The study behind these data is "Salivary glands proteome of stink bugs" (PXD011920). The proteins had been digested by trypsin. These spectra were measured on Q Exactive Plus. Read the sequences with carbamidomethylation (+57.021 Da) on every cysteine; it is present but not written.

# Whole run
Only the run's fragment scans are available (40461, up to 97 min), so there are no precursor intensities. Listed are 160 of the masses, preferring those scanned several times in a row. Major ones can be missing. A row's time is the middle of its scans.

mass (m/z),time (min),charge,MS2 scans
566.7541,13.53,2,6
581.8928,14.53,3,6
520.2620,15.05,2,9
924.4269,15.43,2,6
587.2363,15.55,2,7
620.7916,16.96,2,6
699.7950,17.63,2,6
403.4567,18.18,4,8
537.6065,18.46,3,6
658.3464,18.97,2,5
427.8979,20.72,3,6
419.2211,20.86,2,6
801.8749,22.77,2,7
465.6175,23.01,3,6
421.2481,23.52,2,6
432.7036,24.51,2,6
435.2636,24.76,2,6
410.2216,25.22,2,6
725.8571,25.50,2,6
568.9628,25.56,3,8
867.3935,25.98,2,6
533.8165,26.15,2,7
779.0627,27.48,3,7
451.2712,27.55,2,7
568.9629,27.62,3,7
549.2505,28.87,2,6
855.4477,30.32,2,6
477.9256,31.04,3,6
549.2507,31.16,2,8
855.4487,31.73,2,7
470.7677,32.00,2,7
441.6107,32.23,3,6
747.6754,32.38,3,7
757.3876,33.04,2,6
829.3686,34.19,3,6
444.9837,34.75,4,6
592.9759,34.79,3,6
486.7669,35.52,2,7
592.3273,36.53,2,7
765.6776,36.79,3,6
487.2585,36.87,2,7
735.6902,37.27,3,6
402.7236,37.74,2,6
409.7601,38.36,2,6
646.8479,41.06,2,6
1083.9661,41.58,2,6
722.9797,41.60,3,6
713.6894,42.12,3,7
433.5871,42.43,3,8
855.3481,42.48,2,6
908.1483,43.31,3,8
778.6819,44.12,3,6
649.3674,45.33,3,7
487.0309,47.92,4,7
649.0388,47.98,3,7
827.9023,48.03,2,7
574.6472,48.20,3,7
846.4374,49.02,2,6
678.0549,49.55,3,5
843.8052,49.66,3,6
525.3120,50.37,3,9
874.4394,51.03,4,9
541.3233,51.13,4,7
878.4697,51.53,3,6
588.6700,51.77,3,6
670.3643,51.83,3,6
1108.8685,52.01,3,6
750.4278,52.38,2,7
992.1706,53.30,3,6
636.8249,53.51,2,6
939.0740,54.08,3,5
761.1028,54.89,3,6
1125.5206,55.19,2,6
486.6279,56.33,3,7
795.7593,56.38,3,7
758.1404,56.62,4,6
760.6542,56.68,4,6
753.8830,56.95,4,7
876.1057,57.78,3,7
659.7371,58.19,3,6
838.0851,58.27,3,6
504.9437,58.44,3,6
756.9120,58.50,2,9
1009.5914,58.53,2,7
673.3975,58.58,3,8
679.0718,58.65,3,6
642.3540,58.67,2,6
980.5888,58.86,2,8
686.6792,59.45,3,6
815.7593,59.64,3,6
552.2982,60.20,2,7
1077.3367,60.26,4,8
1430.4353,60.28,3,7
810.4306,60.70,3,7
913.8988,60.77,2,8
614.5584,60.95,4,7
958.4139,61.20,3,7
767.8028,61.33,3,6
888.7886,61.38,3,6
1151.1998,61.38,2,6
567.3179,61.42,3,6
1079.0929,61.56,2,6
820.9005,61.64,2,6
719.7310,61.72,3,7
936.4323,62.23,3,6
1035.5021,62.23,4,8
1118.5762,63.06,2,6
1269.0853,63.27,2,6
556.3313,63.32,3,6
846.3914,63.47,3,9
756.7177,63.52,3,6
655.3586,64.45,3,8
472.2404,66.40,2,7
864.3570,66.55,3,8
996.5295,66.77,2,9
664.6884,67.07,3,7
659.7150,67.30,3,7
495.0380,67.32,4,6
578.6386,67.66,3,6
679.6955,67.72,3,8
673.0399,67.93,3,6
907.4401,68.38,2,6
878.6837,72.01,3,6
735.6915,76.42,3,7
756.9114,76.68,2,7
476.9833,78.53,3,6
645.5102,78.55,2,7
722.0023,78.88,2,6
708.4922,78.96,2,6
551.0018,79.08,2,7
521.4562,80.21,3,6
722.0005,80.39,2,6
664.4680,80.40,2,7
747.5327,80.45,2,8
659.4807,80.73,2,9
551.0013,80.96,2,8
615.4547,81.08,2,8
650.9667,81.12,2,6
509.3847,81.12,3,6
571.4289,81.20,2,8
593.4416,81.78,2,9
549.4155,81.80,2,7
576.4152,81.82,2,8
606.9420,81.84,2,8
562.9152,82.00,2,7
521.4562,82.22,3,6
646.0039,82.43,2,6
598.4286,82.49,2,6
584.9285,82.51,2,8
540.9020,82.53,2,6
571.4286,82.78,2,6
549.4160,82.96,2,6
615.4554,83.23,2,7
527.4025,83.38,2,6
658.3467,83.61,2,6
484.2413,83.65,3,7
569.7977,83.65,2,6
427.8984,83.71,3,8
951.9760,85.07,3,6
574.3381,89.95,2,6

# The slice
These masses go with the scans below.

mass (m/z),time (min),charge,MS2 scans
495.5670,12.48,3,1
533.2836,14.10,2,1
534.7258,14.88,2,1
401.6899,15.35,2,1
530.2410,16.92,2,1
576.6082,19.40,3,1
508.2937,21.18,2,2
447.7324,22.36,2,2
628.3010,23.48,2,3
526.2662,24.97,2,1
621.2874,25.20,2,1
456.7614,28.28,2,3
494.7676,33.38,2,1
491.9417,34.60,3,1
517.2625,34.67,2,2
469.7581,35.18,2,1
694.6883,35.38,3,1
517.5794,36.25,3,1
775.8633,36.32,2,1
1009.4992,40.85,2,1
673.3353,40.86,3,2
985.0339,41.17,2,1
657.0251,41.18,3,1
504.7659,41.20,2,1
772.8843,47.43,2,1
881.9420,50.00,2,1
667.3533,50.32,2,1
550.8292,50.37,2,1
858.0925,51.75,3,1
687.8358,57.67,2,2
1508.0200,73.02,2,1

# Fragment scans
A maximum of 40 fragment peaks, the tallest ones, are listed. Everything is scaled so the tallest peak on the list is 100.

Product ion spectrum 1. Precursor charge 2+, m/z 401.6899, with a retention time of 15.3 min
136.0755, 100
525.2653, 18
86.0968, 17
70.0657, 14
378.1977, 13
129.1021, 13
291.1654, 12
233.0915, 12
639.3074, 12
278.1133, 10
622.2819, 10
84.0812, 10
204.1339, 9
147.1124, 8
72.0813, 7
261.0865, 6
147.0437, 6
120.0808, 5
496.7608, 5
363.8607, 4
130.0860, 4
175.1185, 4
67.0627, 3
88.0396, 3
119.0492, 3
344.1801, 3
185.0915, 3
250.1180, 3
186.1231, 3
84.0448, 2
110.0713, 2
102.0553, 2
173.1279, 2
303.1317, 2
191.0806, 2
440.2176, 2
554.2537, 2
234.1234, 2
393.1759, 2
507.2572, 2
Call: YNFSSGK
Reliability: secure
Interpreted peaks: 136.08 (imm. Y) | 525.27 (y5) | 378.20 (y4) | 129.10 (y1-H2O) | 291.17 (y3) | 639.31 (y6) | 278.11 (b2) | 622.28 (y6-NH3) | 84.08 (imm. K-NH3) | 204.13 (y2) | 147.11 (y1) | 261.09 (b2-NH3) | 120.08 (imm. F) | 130.09 (y1-NH3) | 250.12 (a2) | 186.12 (y2-H2O) | 393.18 (p-NH3++) | 507.26 (y5-H2O)

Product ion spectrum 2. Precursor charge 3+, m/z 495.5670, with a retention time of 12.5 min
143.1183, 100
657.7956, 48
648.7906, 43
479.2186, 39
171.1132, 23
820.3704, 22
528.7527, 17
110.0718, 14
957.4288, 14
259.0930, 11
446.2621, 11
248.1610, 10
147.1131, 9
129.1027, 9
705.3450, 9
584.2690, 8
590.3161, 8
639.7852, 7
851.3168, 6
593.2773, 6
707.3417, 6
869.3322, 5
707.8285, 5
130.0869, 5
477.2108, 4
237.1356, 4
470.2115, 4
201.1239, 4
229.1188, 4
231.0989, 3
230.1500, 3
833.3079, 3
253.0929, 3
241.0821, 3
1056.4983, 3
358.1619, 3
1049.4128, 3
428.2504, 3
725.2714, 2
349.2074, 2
Call: AVEEVHDDGSPTTK
Reliability: secure
Interpreted peaks: 143.12 (a2) | 657.80 (y12++) | 648.79 (y12-H2O++) | 479.22 (y9++) | 171.11 (b2) | 820.37 (y8) | 528.75 (y10++) | 110.07 (imm. H) | 957.43 (y9) | 259.09 (int. EE) | 446.26 (y4) | 248.16 (y2) | 147.11 (y1) | 129.10 (y1-H2O) | 705.35 (y7) | 584.27 (y11-H2O++) | 590.32 (y6) | 593.28 (y11++) | 130.09 (y1-NH3) | 237.14 (int. VH) | 470.21 (y9-H2O++) | 201.12 (int. VE-CO) | 229.12 (int. VE) | 231.10 (int. EE-CO) | 230.15 (y2-H2O) | 253.09 (int. HD) | 241.08 (int. EE-H2O) | 1056.50 (y10) | 358.16 (int. VEE) | 428.25 (y4-H2O) | 349.21 (y3)

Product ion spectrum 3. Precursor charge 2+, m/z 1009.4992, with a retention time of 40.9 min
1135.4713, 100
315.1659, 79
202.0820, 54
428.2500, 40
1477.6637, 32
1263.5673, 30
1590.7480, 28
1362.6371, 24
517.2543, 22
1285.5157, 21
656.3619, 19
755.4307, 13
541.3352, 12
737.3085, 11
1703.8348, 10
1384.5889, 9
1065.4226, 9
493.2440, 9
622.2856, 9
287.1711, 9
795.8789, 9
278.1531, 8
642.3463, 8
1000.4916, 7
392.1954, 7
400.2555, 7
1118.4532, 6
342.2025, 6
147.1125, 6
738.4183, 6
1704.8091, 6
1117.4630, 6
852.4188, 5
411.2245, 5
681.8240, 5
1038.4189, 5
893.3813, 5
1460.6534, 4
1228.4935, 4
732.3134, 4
Call: SNIILDVKPWDDETNMK
Reliability: secure
Interpreted peaks: 1135.47 (y9) | 315.17 (b3) | 202.08 (b2) | 428.25 (b4) | 1477.66 (y12) | 1263.57 (y10) | 1590.75 (y13) | 1362.64 (y11) | 656.36 (b6) | 755.43 (b7) | 541.34 (b5) | 737.31 (y6) | 1703.83 (y14) | 493.24 (y4) | 622.29 (y5) | 287.17 (a3) | 795.88 (y13++) | 278.15 (y2) | 1000.49 (p-H2O++) | 392.20 (y3) | 400.26 (a4) | 1118.45 (y9-NH3) | 342.20 (int. ILD) | 147.11 (y1) | 1117.46 (y9-H2O) | 852.42 (y14++) | 411.22 (b4-NH3) | 681.82 (y11++) | 1038.42 (y8)

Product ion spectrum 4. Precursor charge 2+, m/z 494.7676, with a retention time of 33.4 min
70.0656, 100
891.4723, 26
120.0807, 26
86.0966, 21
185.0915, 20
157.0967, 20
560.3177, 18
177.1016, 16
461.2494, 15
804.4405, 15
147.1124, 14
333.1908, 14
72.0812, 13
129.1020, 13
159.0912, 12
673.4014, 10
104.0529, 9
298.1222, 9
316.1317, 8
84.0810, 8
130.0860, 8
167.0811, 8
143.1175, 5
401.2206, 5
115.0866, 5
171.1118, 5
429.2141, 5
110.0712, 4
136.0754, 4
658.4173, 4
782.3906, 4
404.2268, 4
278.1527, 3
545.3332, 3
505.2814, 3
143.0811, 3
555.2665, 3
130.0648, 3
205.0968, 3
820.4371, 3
Call: PSMIVGAWK
Reliability: secure
Interpreted peaks: 70.07 (imm. P) | 891.47 (y8) | 86.10 (imm. L/I) | 185.09 (b2) | 157.10 (a2) | 560.32 (y5) | 461.25 (y4) | 804.44 (y7) | 147.11 (y1) | 333.19 (y2) | 72.08 (imm. V) | 129.10 (y1-H2O) | 159.09 (imm. W) | 673.40 (y6) | 104.05 (imm. M) | 298.12 (b3-H2O) | 316.13 (b3) | 84.08 (imm. K-NH3) | 130.09 (y1-NH3) | 167.08 (b2-H2O) | 401.22 (a4) | 429.21 (b4) | 404.23 (y3)

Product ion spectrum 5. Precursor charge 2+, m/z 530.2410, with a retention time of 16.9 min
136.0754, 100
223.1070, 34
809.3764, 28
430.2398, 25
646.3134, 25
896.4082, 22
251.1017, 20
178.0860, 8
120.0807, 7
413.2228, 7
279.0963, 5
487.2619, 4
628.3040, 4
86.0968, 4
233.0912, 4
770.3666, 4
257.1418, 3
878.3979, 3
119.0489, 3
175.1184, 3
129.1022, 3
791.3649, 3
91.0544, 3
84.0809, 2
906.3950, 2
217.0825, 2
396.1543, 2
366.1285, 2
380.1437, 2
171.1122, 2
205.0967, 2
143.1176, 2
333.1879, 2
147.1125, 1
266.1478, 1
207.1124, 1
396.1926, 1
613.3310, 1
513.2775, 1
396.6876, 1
Call: YSYDTPTGR
Reliability: secure
Interpreted peaks: 136.08 (imm. Y) | 223.11 (a2) | 809.38 (y7) | 430.24 (y4) | 646.31 (y6) | 896.41 (y8) | 251.10 (b2) | 279.10 (int. YD) | 628.30 (y6-H2O) | 233.09 (b2-H2O) | 257.14 (y5-H2O++) | 878.40 (y8-H2O) | 175.12 (y1) | 791.36 (y7-H2O) | 217.08 (int. DT) | 396.15 (b3-H2O) | 366.13 (int. SYD) | 380.14 (int. YDT) | 333.19 (y3) | 266.15 (y5++) | 207.11 (y4-NH3++) | 513.28 (y5-H2O)

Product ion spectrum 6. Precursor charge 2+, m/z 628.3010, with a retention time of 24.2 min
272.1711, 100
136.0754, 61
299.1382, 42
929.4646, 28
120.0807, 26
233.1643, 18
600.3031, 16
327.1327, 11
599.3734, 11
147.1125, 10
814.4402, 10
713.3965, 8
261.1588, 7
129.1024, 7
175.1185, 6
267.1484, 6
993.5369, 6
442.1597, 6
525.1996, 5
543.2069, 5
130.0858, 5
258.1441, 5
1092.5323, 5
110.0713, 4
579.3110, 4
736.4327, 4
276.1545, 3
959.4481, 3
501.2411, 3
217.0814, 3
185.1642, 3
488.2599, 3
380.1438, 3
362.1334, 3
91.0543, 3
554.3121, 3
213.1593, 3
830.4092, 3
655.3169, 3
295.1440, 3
Call: YYDTIVNDPR
Reliability: secure
Interpreted peaks: 272.17 (y2) | 136.08 (imm. Y) | 299.14 (a2) | 929.46 (y8) | 600.30 (y5) | 327.13 (b2) | 814.44 (y7) | 713.40 (y6) | 175.12 (y1) | 442.16 (b3) | 525.20 (b4-H2O) | 543.21 (b4) | 1092.53 (y9) | 501.24 (y4) | 217.08 (int. DT) | 185.16 (int. IV-CO) | 380.14 (int. YDT) | 362.13 (int. YDT-H2O) | 213.16 (int. IV)

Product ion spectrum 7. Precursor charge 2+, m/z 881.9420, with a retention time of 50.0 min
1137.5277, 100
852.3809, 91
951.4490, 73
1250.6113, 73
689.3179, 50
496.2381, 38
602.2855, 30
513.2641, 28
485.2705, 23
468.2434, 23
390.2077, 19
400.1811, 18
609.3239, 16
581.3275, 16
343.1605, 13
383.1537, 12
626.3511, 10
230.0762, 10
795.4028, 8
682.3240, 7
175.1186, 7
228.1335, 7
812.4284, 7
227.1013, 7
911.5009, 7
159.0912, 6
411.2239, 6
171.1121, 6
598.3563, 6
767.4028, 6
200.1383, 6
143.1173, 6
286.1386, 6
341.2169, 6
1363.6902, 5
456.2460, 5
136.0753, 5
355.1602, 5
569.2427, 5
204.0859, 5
Call: GLDNLLWVYSPDQSR
Reliability: secure
Interpreted peaks: 1137.53 (y9) | 852.38 (y7) | 951.45 (y8) | 1250.61 (y10) | 689.32 (y6) | 496.24 (b5-NH3) | 602.29 (y5) | 513.26 (b5) | 485.27 (a5) | 390.21 (y3) | 400.18 (b4) | 609.32 (b6-NH3) | 343.16 (int. LDN) | 383.15 (b4-NH3) | 626.35 (b6) | 230.08 (int. DN) | 795.40 (b7-NH3) | 175.12 (y1) | 228.13 (int. NL) | 812.43 (b7) | 911.50 (b8) | 159.09 (imm. W) | 171.11 (b2) | 598.36 (a6) | 200.14 (int. NL-CO) | 143.12 (a2) | 286.14 (b3) | 341.22 (int. NLL) | 1363.69 (y11) | 456.25 (int. LDNL) | 136.08 (imm. Y)

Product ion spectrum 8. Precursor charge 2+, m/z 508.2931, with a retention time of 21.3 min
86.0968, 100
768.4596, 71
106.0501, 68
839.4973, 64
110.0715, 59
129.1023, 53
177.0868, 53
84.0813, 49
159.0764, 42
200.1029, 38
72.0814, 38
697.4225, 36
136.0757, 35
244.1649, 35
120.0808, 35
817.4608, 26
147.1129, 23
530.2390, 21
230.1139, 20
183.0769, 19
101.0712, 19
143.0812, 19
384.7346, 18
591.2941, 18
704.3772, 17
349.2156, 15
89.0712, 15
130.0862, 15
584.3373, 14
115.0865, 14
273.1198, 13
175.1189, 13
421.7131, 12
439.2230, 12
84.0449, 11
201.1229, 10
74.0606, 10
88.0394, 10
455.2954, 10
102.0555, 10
Call: KVQVELAAAS
Reliability: secure
Interpreted peaks: 86.10 (imm. L/I) | 768.46 (b7) | 106.05 (y1) | 839.50 (b8) | 177.09 (y2) | 84.08 (imm. K-NH3) | 159.08 (y2-H2O) | 72.08 (imm. V) | 697.42 (b6) | 230.11 (y3-H2O) | 101.07 (imm. Q) | 143.08 (int. AA) | 384.73 (b7++) | 349.22 (b6++) | 584.34 (b5) | 115.09 (int. AA-CO) | 84.04 (imm. E-H2O) | 88.04 (y1-H2O) | 455.30 (b4) | 102.06 (imm. E)

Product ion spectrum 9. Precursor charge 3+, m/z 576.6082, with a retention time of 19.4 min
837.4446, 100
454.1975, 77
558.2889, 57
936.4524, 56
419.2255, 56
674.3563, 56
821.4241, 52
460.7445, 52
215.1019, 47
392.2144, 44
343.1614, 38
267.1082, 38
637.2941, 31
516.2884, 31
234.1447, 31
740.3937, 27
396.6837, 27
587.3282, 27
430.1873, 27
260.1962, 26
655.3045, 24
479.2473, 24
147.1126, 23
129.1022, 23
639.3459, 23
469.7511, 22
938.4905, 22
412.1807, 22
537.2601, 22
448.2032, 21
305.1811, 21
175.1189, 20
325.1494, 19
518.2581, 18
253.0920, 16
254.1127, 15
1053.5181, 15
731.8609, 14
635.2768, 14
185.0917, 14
Call: HETSSIHDFSAGVANR
Reliability: secure
Interpreted peaks: 454.20 (b8++) | 936.45 (y9) | 674.36 (y7) | 821.42 (y8) | 267.11 (b2) | 637.29 (b6-H2O) | 516.29 (y5) | 396.68 (b7++) | 587.33 (y6) | 655.30 (b6) | 537.26 (y10++) | 175.12 (y1) | 635.28 (b12++)

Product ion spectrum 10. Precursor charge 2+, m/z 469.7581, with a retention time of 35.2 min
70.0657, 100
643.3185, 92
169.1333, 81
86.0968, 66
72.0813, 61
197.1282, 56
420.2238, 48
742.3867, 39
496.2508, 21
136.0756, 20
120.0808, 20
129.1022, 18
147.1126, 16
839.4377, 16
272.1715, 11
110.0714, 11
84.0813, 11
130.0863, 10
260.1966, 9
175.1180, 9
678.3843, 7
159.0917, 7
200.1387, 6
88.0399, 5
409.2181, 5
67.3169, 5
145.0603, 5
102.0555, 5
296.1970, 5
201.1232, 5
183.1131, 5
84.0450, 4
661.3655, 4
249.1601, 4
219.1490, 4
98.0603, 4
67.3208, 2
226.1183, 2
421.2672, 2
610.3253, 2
Call: VPVFSFSR
Reliability: secure
Interpreted peaks: 70.07 (imm. P) | 643.32 (y5) | 169.13 (a2) | 72.08 (imm. V) | 197.13 (b2) | 420.22 (y7++) | 742.39 (y6) | 496.25 (y4) | 120.08 (imm. F) | 839.44 (y7) | 175.12 (y1) | 409.22 (y3) | 296.20 (b3)

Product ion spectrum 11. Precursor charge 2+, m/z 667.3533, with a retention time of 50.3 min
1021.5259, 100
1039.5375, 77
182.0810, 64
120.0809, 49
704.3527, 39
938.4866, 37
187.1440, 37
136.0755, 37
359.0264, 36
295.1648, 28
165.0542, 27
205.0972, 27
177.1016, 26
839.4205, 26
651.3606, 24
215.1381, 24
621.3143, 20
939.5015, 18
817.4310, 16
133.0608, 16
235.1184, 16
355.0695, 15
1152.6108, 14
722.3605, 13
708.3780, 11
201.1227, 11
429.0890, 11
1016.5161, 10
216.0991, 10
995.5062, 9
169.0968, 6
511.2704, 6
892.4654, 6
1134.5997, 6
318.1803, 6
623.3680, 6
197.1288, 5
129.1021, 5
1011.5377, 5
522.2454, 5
Call: GFLPHVGMVTIY
Reliability: secure
Interpreted peaks: 1021.53 (b10-H2O) | 1039.54 (b10) | 182.08 (y1) | 120.08 (imm. F) | 938.49 (b9) | 187.14 (int. TI-CO) | 136.08 (imm. Y) | 295.16 (y2) | 205.10 (b2) | 177.10 (a2) | 839.42 (b8) | 651.36 (b6) | 215.14 (int. TI) | 621.31 (int. PHVGMV) | 235.12 (int. PH) | 1152.61 (b11) | 708.38 (b7) | 201.12 (int. VT) | 1016.52 (y9) | 511.27 (b10-H2O++) | 1134.60 (b11-H2O) | 318.18 (b3) | 623.37 (a6) | 197.13 (int. TI-H2O) | 1011.54 (a10) | 522.25 (int. PHVGM)

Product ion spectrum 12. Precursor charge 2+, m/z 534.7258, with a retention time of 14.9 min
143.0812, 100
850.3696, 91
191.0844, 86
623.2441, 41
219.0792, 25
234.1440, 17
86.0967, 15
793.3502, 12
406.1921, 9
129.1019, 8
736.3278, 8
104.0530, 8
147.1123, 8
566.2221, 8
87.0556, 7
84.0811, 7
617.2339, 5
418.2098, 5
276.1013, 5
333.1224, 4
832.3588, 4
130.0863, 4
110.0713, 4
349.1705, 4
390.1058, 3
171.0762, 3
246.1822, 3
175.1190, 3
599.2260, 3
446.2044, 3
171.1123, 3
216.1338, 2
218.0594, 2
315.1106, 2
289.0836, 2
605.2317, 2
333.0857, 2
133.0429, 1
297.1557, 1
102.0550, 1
Call: SMGGLGCGDSK
Reliability: secure
Interpreted peaks: 850.37 (y9) | 191.08 (a2) | 623.24 (y6) | 219.08 (b2) | 234.14 (y2) | 86.10 (imm. L/I) | 793.35 (y8) | 406.19 (y4) | 129.10 (y1-H2O) | 736.33 (y7) | 104.05 (imm. M) | 147.11 (y1) | 566.22 (y5) | 84.08 (imm. K-NH3) | 418.21 (a5) | 276.10 (b3) | 333.12 (b4) | 832.36 (y9-H2O) | 130.09 (y1-NH3) | 349.17 (y3) | 390.11 (int. GCGD) | 446.20 (b5) | 171.11 (int. GL) | 216.13 (y2-H2O) | 218.06 (int. GC) | 315.11 (b4-H2O) | 605.23 (y6-H2O) | 333.09 (int. CGD) | 133.04 (imm. C(cam))

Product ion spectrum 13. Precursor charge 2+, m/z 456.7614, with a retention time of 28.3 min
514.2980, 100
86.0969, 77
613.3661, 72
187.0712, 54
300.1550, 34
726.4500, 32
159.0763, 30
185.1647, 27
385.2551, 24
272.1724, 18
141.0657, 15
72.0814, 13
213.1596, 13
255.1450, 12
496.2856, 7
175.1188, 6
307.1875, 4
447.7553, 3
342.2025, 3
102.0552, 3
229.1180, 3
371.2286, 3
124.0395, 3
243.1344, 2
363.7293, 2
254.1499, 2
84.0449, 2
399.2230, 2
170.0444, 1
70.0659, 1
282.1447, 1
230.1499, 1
Call: GELVEIPR
Reliability: secure
Interpreted peaks: 514.30 (y4) | 86.10 (imm. L/I) | 613.37 (y5) | 187.07 (b2) | 300.16 (b3) | 726.45 (y6) | 159.08 (a2) | 185.16 (int. LV-CO) | 385.26 (y3) | 272.17 (y2) | 72.08 (imm. V) | 213.16 (int. LV) | 255.15 (y2-NH3) | 496.29 (y4-H2O) | 175.12 (y1) | 307.19 (y5++) | 447.76 (p-H2O++) | 342.20 (int. ELV) | 102.06 (imm. E) | 229.12 (int. VE) | 371.23 (a4) | 243.13 (int. EL) | 363.73 (y6++) | 84.04 (imm. E-H2O) | 399.22 (b4) | 70.07 (imm. P) | 282.14 (b3-H2O)

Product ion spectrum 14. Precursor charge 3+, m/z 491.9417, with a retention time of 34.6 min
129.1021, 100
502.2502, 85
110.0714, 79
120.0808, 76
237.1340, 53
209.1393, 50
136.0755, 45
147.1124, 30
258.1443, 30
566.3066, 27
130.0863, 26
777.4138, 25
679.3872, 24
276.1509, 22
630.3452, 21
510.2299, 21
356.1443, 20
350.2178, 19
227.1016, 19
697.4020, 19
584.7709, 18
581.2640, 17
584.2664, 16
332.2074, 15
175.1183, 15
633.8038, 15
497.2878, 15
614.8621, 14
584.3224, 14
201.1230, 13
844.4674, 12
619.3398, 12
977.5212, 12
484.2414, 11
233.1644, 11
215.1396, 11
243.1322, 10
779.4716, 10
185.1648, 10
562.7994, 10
Call: no peptide assigned

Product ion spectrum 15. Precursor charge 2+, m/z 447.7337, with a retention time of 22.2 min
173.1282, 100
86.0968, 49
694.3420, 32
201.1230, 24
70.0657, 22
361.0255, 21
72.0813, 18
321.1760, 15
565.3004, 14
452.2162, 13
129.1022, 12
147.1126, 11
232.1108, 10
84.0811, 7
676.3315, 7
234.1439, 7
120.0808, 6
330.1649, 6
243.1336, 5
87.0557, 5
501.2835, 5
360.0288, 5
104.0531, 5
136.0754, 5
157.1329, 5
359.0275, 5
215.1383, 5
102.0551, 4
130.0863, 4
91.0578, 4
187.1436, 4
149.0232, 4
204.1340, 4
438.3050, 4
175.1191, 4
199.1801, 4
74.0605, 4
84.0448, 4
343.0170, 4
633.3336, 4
Call: SLEIMSSK
Reliability: secure
Interpreted peaks: 173.13 (a2) | 86.10 (imm. L/I) | 694.34 (y6) | 201.12 (b2) | 321.18 (y3) | 565.30 (y5) | 452.22 (y4) | 129.10 (y1-H2O) | 147.11 (y1) | 84.08 (imm. K-NH3) | 676.33 (y6-H2O) | 234.14 (y2) | 330.16 (b3) | 243.13 (int. LE) | 104.05 (imm. M) | 215.14 (int. LE-CO) | 102.06 (imm. E) | 130.09 (y1-NH3) | 84.04 (imm. E-H2O)

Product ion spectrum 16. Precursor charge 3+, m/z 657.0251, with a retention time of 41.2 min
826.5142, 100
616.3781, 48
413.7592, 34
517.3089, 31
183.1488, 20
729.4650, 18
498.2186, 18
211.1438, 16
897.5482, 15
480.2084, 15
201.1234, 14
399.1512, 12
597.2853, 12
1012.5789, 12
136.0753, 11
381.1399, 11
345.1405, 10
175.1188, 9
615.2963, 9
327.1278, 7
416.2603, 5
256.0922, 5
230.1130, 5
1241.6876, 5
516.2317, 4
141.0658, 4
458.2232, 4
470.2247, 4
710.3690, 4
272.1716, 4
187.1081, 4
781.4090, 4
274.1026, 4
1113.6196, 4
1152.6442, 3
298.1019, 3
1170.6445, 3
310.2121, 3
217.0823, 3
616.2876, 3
Call: EGETVVLAGTDAPIVTQIR
Reliability: secure
Interpreted peaks: 826.51 (y7) | 616.38 (y5) | 413.76 (y7++) | 517.31 (y4) | 183.15 (int. PI-CO) | 729.47 (y6) | 498.22 (b5-H2O) | 211.14 (int. PI) | 897.55 (y8) | 201.12 (int. TV) | 399.15 (b4-H2O) | 597.29 (b6-H2O) | 1012.58 (y9) | 345.14 (int. AGTD) | 175.12 (y1) | 615.30 (b6) | 416.26 (y3) | 256.09 (int. GTD-H2O) | 230.11 (int. TQ) | 1241.69 (y12) | 516.23 (b5) | 710.37 (b7-H2O) | 781.41 (b8-H2O) | 274.10 (int. GTD) | 1113.62 (y10) | 1152.64 (y11-H2O) | 298.10 (b3-H2O) | 1170.64 (y11) | 310.21 (int. PIV) | 217.08 (int. TD)

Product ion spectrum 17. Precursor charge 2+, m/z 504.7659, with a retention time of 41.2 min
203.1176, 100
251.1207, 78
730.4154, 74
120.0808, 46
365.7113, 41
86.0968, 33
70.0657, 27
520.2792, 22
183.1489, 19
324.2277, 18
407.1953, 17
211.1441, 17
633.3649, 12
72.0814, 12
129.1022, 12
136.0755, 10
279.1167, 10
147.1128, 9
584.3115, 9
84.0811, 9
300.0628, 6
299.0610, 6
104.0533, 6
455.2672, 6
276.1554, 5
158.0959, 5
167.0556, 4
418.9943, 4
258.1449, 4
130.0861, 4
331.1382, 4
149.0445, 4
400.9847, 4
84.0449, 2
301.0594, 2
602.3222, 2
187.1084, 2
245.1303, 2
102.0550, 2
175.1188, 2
Call: FMPLLMEK
Reliability: favoured
Other possibilities: FMPILMEK (outside chance)
These differ only by I and L, which have the same mass.
Interpreted peaks (top candidate): 251.12 (a2) | 730.42 (y6) | 120.08 (imm. F) | 365.71 (y6++) | 86.10 (imm. L/I) | 70.07 (imm. P) | 520.28 (y4) | 183.15 (int. PL-CO) | 324.23 (int. PLL) | 407.20 (y3) | 211.14 (int. PL) | 633.36 (y5) | 129.10 (y1-H2O) | 279.12 (b2) | 147.11 (y1) | 584.31 (int. PLLME) | 84.08 (imm. K-NH3) | 104.05 (imm. M) | 455.27 (int. MPLL) | 276.16 (y2) | 258.14 (y2-H2O) | 130.09 (y1-NH3) | 84.04 (imm. E-H2O) | 245.13 (int. LM) | 102.06 (imm. E)

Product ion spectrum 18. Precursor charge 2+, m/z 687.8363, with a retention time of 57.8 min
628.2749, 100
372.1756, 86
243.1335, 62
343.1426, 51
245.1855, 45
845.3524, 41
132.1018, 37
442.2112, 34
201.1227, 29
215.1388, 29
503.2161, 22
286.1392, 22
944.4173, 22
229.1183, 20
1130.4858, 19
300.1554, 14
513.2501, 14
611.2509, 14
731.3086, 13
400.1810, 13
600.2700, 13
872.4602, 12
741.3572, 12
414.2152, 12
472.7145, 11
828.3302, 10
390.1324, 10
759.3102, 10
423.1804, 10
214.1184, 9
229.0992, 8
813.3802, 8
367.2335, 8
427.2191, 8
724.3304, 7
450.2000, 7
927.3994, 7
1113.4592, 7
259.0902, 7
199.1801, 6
Call: IEEMPMNVADLI
Reliability: secure
Interpreted peaks: 628.27 (int. PMNVAD) | 372.18 (b3) | 243.13 (b2) | 343.14 (int. PMN) | 245.19 (y2) | 845.35 (b7) | 132.10 (y1) | 442.21 (int. PMNV) | 201.12 (int. DL-CO) | 215.14 (a2) | 503.22 (b4) | 286.14 (int. VAD) | 944.42 (b8) | 229.12 (int. DL) | 1130.49 (b10) | 300.16 (int. ADL) | 513.25 (int. PMNVA) | 731.31 (b6) | 400.18 (int. NVAD) | 600.27 (b5) | 872.46 (y8) | 828.33 (b7-NH3) | 390.13 (int. EEM) | 214.12 (int. NV) | 229.10 (int. MP) | 927.40 (b8-NH3) | 1113.46 (b10-NH3) | 259.09 (int. EE)

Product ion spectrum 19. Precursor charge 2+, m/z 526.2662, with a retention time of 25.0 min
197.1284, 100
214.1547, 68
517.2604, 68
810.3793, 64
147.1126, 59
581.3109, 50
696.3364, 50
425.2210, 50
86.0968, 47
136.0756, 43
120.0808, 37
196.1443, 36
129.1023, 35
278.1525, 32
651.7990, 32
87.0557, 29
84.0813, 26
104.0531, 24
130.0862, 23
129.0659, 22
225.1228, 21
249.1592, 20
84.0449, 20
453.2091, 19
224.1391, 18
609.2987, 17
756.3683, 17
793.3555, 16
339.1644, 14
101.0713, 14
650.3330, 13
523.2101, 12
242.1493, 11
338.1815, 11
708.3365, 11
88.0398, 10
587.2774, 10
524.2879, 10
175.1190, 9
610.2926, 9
Call: QINN(+0.98)GVFMK
Reliability: secure
Interpreted peaks: 214.15 (a2) | 517.26 (p-H2O++) | 810.38 (y7) | 147.11 (y1) | 581.31 (y5) | 696.34 (y6) | 425.22 (y3) | 86.10 (imm. L/I) | 120.08 (imm. F) | 129.10 (y1-H2O) | 278.15 (y2) | 87.06 (imm. N) | 84.08 (imm. K-NH3) | 104.05 (imm. M) | 130.09 (y1-NH3) | 225.12 (b2-NH3) | 84.04 (imm. Q-NH3) | 453.21 (b4-H2O) | 224.14 (b2-H2O) | 609.30 (b6-H2O) | 756.37 (b7-H2O) | 793.36 (y7-NH3) | 339.16 (b3-NH3) | 101.07 (a1) | 242.15 (b2) | 338.18 (b3-H2O) | 524.29 (y4)

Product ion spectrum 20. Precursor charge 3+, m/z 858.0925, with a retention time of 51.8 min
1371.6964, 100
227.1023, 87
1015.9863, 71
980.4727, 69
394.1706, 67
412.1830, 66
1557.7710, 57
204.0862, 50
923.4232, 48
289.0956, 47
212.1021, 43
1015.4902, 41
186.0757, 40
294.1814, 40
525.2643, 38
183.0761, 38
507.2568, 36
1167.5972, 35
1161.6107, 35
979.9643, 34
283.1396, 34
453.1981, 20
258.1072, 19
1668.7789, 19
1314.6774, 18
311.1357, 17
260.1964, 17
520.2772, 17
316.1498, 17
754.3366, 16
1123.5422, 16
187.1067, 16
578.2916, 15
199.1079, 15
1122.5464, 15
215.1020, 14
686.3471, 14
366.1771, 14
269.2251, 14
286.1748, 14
Call: EAGATLAICQWGFDDEANHLLLK
Reliability: probable
Interpreted peaks: 1371.70 (y12) | 980.47 (y16++ isotope) | 412.18 (b5-H2O) | 1557.77 (y13) | 923.42 (y15++) | 289.10 (int. CQ) | 1015.49 (b10) | 525.26 (b6-H2O) | 183.08 (b2-H2O) | 1167.60 (y10) | 979.96 (y16++) | 258.11 (b3) | 1668.78 (y14-NH3) | 1314.68 (y11) | 311.14 (b4-H2O) | 260.20 (y2) | 1122.55 (y19++) | 686.35 (y12++) | 286.17 (int. ATL)

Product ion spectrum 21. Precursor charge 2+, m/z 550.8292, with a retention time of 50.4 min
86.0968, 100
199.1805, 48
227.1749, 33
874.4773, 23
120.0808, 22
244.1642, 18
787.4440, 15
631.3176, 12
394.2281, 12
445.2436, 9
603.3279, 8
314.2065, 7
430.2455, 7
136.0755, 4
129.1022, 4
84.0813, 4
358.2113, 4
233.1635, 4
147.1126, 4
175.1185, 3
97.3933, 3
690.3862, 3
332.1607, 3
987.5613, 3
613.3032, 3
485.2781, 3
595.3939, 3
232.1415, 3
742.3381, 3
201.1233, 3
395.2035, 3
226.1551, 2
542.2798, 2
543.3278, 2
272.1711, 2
Call: ILSPFLWPK
Reliability: secure
Interpreted peaks: 86.10 (imm. L/I) | 199.18 (a2) | 227.17 (b2) | 874.48 (y7) | 120.08 (imm. F) | 244.16 (y2) | 787.44 (y6) | 394.23 (y6++) | 445.24 (int. LSPF) | 314.21 (b3) | 430.25 (y3) | 129.10 (y1-H2O) | 84.08 (imm. K-NH3) | 358.21 (int. PFL) | 147.11 (y1) | 690.39 (y5) | 332.16 (int. SPF) | 987.56 (y8) | 485.28 (y8-H2O++) | 201.12 (int. LS) | 226.16 (y2-H2O) | 543.33 (y4) | 272.17 (y4++)

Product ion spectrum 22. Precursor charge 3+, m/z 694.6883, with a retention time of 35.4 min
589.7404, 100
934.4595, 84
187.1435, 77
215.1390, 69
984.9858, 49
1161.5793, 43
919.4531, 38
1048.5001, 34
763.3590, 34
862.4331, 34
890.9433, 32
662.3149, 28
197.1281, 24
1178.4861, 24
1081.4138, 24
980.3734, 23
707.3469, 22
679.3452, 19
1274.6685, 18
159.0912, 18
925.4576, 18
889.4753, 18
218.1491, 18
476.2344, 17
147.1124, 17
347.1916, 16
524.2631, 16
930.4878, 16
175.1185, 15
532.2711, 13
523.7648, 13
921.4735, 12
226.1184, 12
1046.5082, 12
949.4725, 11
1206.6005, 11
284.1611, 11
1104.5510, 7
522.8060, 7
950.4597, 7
Call: ITSGPQSHILEGVTWEEAK
Reliability: secure
Interpreted peaks: 934.46 (y17++) | 187.14 (a2) | 215.14 (b2) | 984.99 (y18++) | 1161.58 (y10) | 919.45 (y8) | 1048.50 (y9) | 763.36 (y6) | 862.43 (y7) | 890.94 (y16++) | 662.31 (y5) | 197.13 (b2-H2O) | 1274.67 (y11) | 159.09 (imm. W) | 925.46 (y17-H2O++) | 218.15 (y2) | 476.23 (y4) | 147.11 (y1) | 347.19 (y3) | 921.47 (b9) | 226.12 (int. PQ) | 284.16 (b3-H2O)

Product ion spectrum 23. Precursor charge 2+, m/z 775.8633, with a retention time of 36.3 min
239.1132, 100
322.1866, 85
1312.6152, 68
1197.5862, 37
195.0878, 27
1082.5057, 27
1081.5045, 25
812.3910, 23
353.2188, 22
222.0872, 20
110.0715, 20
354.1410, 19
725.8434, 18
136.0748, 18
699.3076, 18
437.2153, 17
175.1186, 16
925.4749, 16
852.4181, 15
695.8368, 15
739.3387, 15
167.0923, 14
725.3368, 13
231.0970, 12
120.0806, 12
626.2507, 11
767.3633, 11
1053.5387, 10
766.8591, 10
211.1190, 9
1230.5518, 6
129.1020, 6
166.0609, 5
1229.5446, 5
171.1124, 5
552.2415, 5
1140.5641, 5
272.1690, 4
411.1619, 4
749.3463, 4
Call: THDGSQIIFDDFR
Reliability: secure
Interpreted peaks: 239.11 (b2) | 322.19 (y2) | 1312.62 (y11) | 1197.59 (y10) | 812.39 (y6) | 110.07 (imm. H) | 354.14 (b3) | 725.84 (y12++ isotope) | 699.31 (y5) | 437.22 (y3) | 175.12 (y1) | 925.47 (y7) | 852.42 (b8) | 739.34 (b7) | 725.34 (y12++) | 120.08 (imm. F) | 626.25 (b6) | 767.36 (p-H2O++ isotope) | 1053.54 (y8) | 766.86 (p-H2O++) | 211.12 (a2) | 1230.55 (b11 isotope) | 1229.54 (b11) | 552.24 (y4) | 1140.56 (y9) | 411.16 (b4)

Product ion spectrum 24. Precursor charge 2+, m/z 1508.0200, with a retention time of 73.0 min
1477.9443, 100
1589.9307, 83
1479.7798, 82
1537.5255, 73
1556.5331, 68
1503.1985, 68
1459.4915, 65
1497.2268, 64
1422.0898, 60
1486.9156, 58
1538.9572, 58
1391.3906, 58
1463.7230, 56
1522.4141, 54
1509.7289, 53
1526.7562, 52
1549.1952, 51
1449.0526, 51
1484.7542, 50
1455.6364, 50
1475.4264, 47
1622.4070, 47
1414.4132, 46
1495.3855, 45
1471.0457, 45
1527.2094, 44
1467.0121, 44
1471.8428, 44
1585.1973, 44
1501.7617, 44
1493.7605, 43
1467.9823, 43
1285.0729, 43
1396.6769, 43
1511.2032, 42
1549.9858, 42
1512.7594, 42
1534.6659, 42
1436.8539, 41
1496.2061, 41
Call: unidentified

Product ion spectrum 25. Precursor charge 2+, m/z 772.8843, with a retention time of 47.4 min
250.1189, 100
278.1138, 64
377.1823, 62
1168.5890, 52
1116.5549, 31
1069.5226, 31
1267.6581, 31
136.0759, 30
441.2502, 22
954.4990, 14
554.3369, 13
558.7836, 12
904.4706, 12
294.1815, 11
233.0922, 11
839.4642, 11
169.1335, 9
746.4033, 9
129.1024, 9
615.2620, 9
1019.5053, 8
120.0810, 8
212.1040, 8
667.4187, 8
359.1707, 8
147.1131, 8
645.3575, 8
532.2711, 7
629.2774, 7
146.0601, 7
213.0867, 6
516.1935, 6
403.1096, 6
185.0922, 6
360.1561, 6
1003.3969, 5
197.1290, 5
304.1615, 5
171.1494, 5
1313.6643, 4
Call: NYVVDDGDIIFFK
Reliability: secure
Interpreted peaks: 250.12 (a2) | 278.11 (b2) | 377.18 (b3) | 1168.59 (y10) | 1069.52 (y9) | 1267.66 (y11) | 136.08 (imm. Y) | 441.25 (y3) | 954.50 (y8) | 554.34 (y4) | 294.18 (y2) | 839.46 (y7) | 129.10 (y1-H2O) | 120.08 (imm. F) | 667.42 (y5) | 359.17 (b3-H2O) | 147.11 (y1) | 403.11 (int. DDGD) | 360.16 (b3-NH3)

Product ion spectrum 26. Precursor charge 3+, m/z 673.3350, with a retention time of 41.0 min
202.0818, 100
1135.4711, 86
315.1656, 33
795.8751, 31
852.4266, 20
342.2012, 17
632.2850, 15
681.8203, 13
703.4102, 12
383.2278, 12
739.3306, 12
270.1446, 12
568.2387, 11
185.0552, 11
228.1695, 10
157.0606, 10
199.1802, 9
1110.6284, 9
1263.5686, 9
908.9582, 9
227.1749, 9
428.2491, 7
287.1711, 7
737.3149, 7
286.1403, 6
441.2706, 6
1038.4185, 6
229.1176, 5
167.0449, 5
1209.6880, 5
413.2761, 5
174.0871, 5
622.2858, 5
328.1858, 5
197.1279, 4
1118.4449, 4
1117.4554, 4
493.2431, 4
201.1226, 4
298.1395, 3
Same neutral mass as scan 3, in a different charge state and at about the same time. Recurring here: that scan's y4, y5, y6, y8, y9, y10, y11++ and y13++.
Call: SNIILDVKPWDDETNMK
Reliability: secure
Interpreted peaks: 202.08 (b2) | 1135.47 (y9) | 315.17 (b3) | 795.88 (y13++) | 342.20 (int. ILD) | 632.29 (y10++) | 681.82 (y11++) | 739.33 (y12++) | 568.24 (y9++) | 185.06 (b2-NH3) | 228.17 (int. VK) | 199.18 (int. II-CO) | 1263.57 (y10) | 908.96 (y15++) | 227.17 (int. II) | 428.25 (b4) | 287.17 (a3) | 737.31 (y6) | 441.27 (int. ILDV) | 1038.42 (y8) | 229.12 (int. LD) | 174.09 (a2) | 622.29 (y5) | 328.19 (int. LDV) | 1118.44 (y9-NH3) | 1117.46 (y9-H2O) | 493.24 (y4) | 201.12 (int. LD-CO) | 298.14 (b3-NH3)

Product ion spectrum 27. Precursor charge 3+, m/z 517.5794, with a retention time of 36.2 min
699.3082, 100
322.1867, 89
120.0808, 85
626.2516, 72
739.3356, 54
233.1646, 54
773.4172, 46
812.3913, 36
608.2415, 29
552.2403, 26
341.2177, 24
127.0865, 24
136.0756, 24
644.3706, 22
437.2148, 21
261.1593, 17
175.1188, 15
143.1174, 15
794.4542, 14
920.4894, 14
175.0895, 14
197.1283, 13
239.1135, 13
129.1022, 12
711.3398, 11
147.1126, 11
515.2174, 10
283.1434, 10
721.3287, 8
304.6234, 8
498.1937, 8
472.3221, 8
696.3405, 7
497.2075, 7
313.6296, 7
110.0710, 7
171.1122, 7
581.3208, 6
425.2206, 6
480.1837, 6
Same neutral mass as scan 23, at another charge and at about the same time. The peaks in common include that scan's b6, b7, y1, y2, y3, y4, y5 and y6.
Call: THDGSQIIFDDFR
Reliability: secure
Interpreted peaks: 699.31 (y5) | 322.19 (y2) | 120.08 (imm. F) | 626.25 (b6) | 739.34 (b7) | 233.16 (int. IF-CO) | 812.39 (y6) | 608.24 (b6-H2O) | 552.24 (y4) | 437.21 (y3) | 261.16 (int. IF) | 175.12 (y1) | 239.11 (b2) | 711.34 (a7) | 721.33 (b7-H2O) | 304.62 (b6-H2O++) | 498.19 (b5) | 313.63 (b6++) | 110.07 (imm. H) | 480.18 (b5-H2O)

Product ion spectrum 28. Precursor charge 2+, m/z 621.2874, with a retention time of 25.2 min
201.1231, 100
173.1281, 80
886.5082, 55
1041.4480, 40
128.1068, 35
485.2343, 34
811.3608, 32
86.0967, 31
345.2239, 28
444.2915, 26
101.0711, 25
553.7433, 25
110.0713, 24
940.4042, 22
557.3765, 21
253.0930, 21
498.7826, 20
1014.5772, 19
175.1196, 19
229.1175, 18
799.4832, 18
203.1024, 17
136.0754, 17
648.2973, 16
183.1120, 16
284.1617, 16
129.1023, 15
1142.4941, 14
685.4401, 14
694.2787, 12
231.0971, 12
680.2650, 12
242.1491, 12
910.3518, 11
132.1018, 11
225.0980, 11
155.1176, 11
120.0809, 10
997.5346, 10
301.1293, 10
Call: VTTEYYHSEL
Reliability: secure
Interpreted peaks: 201.12 (b2) | 173.13 (a2) | 1041.45 (y8) | 485.23 (y4) | 811.36 (y6) | 86.10 (imm. L/I) | 110.07 (imm. H) | 940.40 (y7) | 203.10 (int. TT) | 136.08 (imm. Y) | 648.30 (y5) | 183.11 (b2-H2O) | 284.16 (b3-H2O) | 1142.49 (y9) | 231.10 (int. TE) | 132.10 (y1) | 225.10 (int. HS) | 301.13 (int. YH)

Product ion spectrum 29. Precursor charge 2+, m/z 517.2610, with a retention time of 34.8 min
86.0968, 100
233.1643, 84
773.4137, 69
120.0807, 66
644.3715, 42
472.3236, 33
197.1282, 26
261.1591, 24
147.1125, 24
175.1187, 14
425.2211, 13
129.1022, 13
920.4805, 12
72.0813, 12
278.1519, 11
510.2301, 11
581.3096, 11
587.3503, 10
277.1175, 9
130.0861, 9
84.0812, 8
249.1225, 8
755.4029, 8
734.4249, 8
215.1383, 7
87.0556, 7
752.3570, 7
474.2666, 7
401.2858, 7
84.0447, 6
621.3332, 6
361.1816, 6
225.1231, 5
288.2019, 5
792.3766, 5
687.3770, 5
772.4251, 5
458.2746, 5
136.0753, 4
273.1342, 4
Against scan 19, the neutral mass is about 18.01 Da lighter. The peaks in common include that scan's y1, y2, y3 and y5.
Call: (-17.03)-QINNGVFMK
Reliability: secure
Interpreted peaks: 86.10 (imm. L/I) | 120.08 (imm. F) | 197.13 (a2) | 147.11 (y1) | 425.22 (y3) | 129.10 (y1-H2O) | 72.08 (imm. V) | 278.15 (y2) | 510.23 (b5) | 581.31 (y5) | 130.09 (y1-NH3) | 84.08 (imm. K-NH3) | 87.06 (imm. N) | 84.04 (a1) | 225.12 (b2) | 792.38 (y7-NH3)

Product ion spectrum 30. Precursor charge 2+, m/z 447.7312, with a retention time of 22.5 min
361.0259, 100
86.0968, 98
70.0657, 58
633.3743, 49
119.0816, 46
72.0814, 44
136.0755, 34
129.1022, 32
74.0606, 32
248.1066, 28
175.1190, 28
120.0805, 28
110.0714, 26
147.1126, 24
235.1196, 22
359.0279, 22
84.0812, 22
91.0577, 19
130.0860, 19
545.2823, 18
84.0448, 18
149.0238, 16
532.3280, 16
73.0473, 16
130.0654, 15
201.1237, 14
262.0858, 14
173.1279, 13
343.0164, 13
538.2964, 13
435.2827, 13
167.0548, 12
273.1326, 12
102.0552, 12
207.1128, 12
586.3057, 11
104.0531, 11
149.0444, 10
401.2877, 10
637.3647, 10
Call: TCTMILR
Reliability: probable
Interpreted peaks: 86.10 (imm. L/I) | 633.37 (y5) | 74.06 (a1) | 175.12 (y1) | 532.33 (y4) | 262.09 (b2) | 104.05 (imm. M) | 401.29 (y3)

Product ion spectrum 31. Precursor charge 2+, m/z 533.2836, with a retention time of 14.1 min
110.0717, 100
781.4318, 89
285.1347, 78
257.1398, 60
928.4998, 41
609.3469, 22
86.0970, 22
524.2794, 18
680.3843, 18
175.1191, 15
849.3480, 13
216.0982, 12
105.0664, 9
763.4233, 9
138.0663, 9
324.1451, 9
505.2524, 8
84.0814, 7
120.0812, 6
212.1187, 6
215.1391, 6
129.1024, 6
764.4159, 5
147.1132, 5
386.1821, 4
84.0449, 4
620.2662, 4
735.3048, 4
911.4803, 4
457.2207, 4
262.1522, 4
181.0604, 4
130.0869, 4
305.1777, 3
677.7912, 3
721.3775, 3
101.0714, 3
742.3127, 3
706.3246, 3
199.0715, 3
Call: HFTAPSHIR
Reliability: secure
Interpreted peaks: 110.07 (imm. H) | 781.43 (y7) | 285.13 (b2) | 257.14 (a2) | 928.50 (y8) | 609.35 (y5) | 86.10 (imm. L/I) | 524.28 (p-H2O++) | 680.38 (y6) | 175.12 (y1) | 763.42 (y7-H2O) | 120.08 (imm. F) | 386.18 (b3) | 911.48 (y8-NH3) | 457.22 (b4) | 305.18 (y5++)

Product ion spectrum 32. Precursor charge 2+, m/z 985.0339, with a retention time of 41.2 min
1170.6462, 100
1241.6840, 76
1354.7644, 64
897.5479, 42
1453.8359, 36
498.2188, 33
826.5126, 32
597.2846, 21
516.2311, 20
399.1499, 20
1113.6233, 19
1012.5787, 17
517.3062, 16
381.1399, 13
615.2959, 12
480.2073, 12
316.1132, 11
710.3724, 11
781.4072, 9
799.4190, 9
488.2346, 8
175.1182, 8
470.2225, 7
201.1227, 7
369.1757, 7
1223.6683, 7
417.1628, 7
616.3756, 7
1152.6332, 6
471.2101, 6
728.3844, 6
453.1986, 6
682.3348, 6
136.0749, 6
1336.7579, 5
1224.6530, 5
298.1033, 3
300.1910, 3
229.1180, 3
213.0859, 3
Same neutral mass as scan 16, at another charge and at about the same time. The peaks in common include scan 16's y4, y5, y7, y8, y9, y10, y11 and y12.
Call: EGETVVLAGTDAPIVTQIR
Reliability: secure
Interpreted peaks: 1170.65 (y11) | 1241.68 (y12) | 1354.76 (y13) | 897.55 (y8) | 1453.84 (y14) | 498.22 (b5-H2O) | 826.51 (y7) | 597.28 (b6-H2O) | 516.23 (b5) | 399.15 (b4-H2O) | 1113.62 (y10) | 1012.58 (y9) | 517.31 (y4) | 615.30 (b6) | 316.11 (b3) | 710.37 (b7-H2O) | 781.41 (b8-H2O) | 799.42 (b8) | 488.23 (a5) | 175.12 (y1) | 201.12 (int. TV) | 1223.67 (y12-H2O) | 417.16 (b4) | 616.38 (y5) | 1152.63 (y11-H2O) | 728.38 (b7) | 1336.76 (y13-H2O) | 1224.65 (y12-NH3) | 298.10 (b3-H2O) | 300.19 (int. TVV)

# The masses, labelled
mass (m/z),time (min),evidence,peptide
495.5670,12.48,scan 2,AVEEVHDDGSPTTK
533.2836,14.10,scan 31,HFTAPSHIR
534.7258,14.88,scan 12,SMGGLGCGDSK
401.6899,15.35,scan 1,YNFSSGK
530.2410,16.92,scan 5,YSYDTPTGR
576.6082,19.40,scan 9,HETSSIHDFSAGVANR
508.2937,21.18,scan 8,KVQVELAAAS
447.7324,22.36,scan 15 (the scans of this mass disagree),SLEIMSSK
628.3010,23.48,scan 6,YYDTIVNDPR
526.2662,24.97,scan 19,QINN(+0.98)GVFMK
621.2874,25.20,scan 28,VTTEYYHSEL
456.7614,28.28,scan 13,GELVEIPR
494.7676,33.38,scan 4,PSMIVGAWK
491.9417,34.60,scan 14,not assigned
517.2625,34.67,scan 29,(-17.03)-QINNGVFMK
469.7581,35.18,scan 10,VPVFSFSR
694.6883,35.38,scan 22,ITSGPQSHILEGVTWEEAK
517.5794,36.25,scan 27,THDGSQIIFDDFR
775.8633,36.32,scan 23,THDGSQIIFDDFR
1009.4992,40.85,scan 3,SNIILDVKPWDDETNMK
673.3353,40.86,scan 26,SNIILDVKPWDDETNMK
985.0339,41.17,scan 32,EGETVVLAGTDAPIVTQIR
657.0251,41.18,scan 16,EGETVVLAGTDAPIVTQIR
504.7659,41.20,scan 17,FMPLLMEK (I or L uncertain)
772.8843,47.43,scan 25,NYVVDDGDIIFFK
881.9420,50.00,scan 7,GLDNLLWVYSPDQSR
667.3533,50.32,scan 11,GFLPHVGMVTIY
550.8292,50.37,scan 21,ILSPFLWPK
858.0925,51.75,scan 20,EAGATLAICQWGFDDEANHLLLK
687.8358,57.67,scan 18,IEEMPMNVADLI
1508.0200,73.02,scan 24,not assigned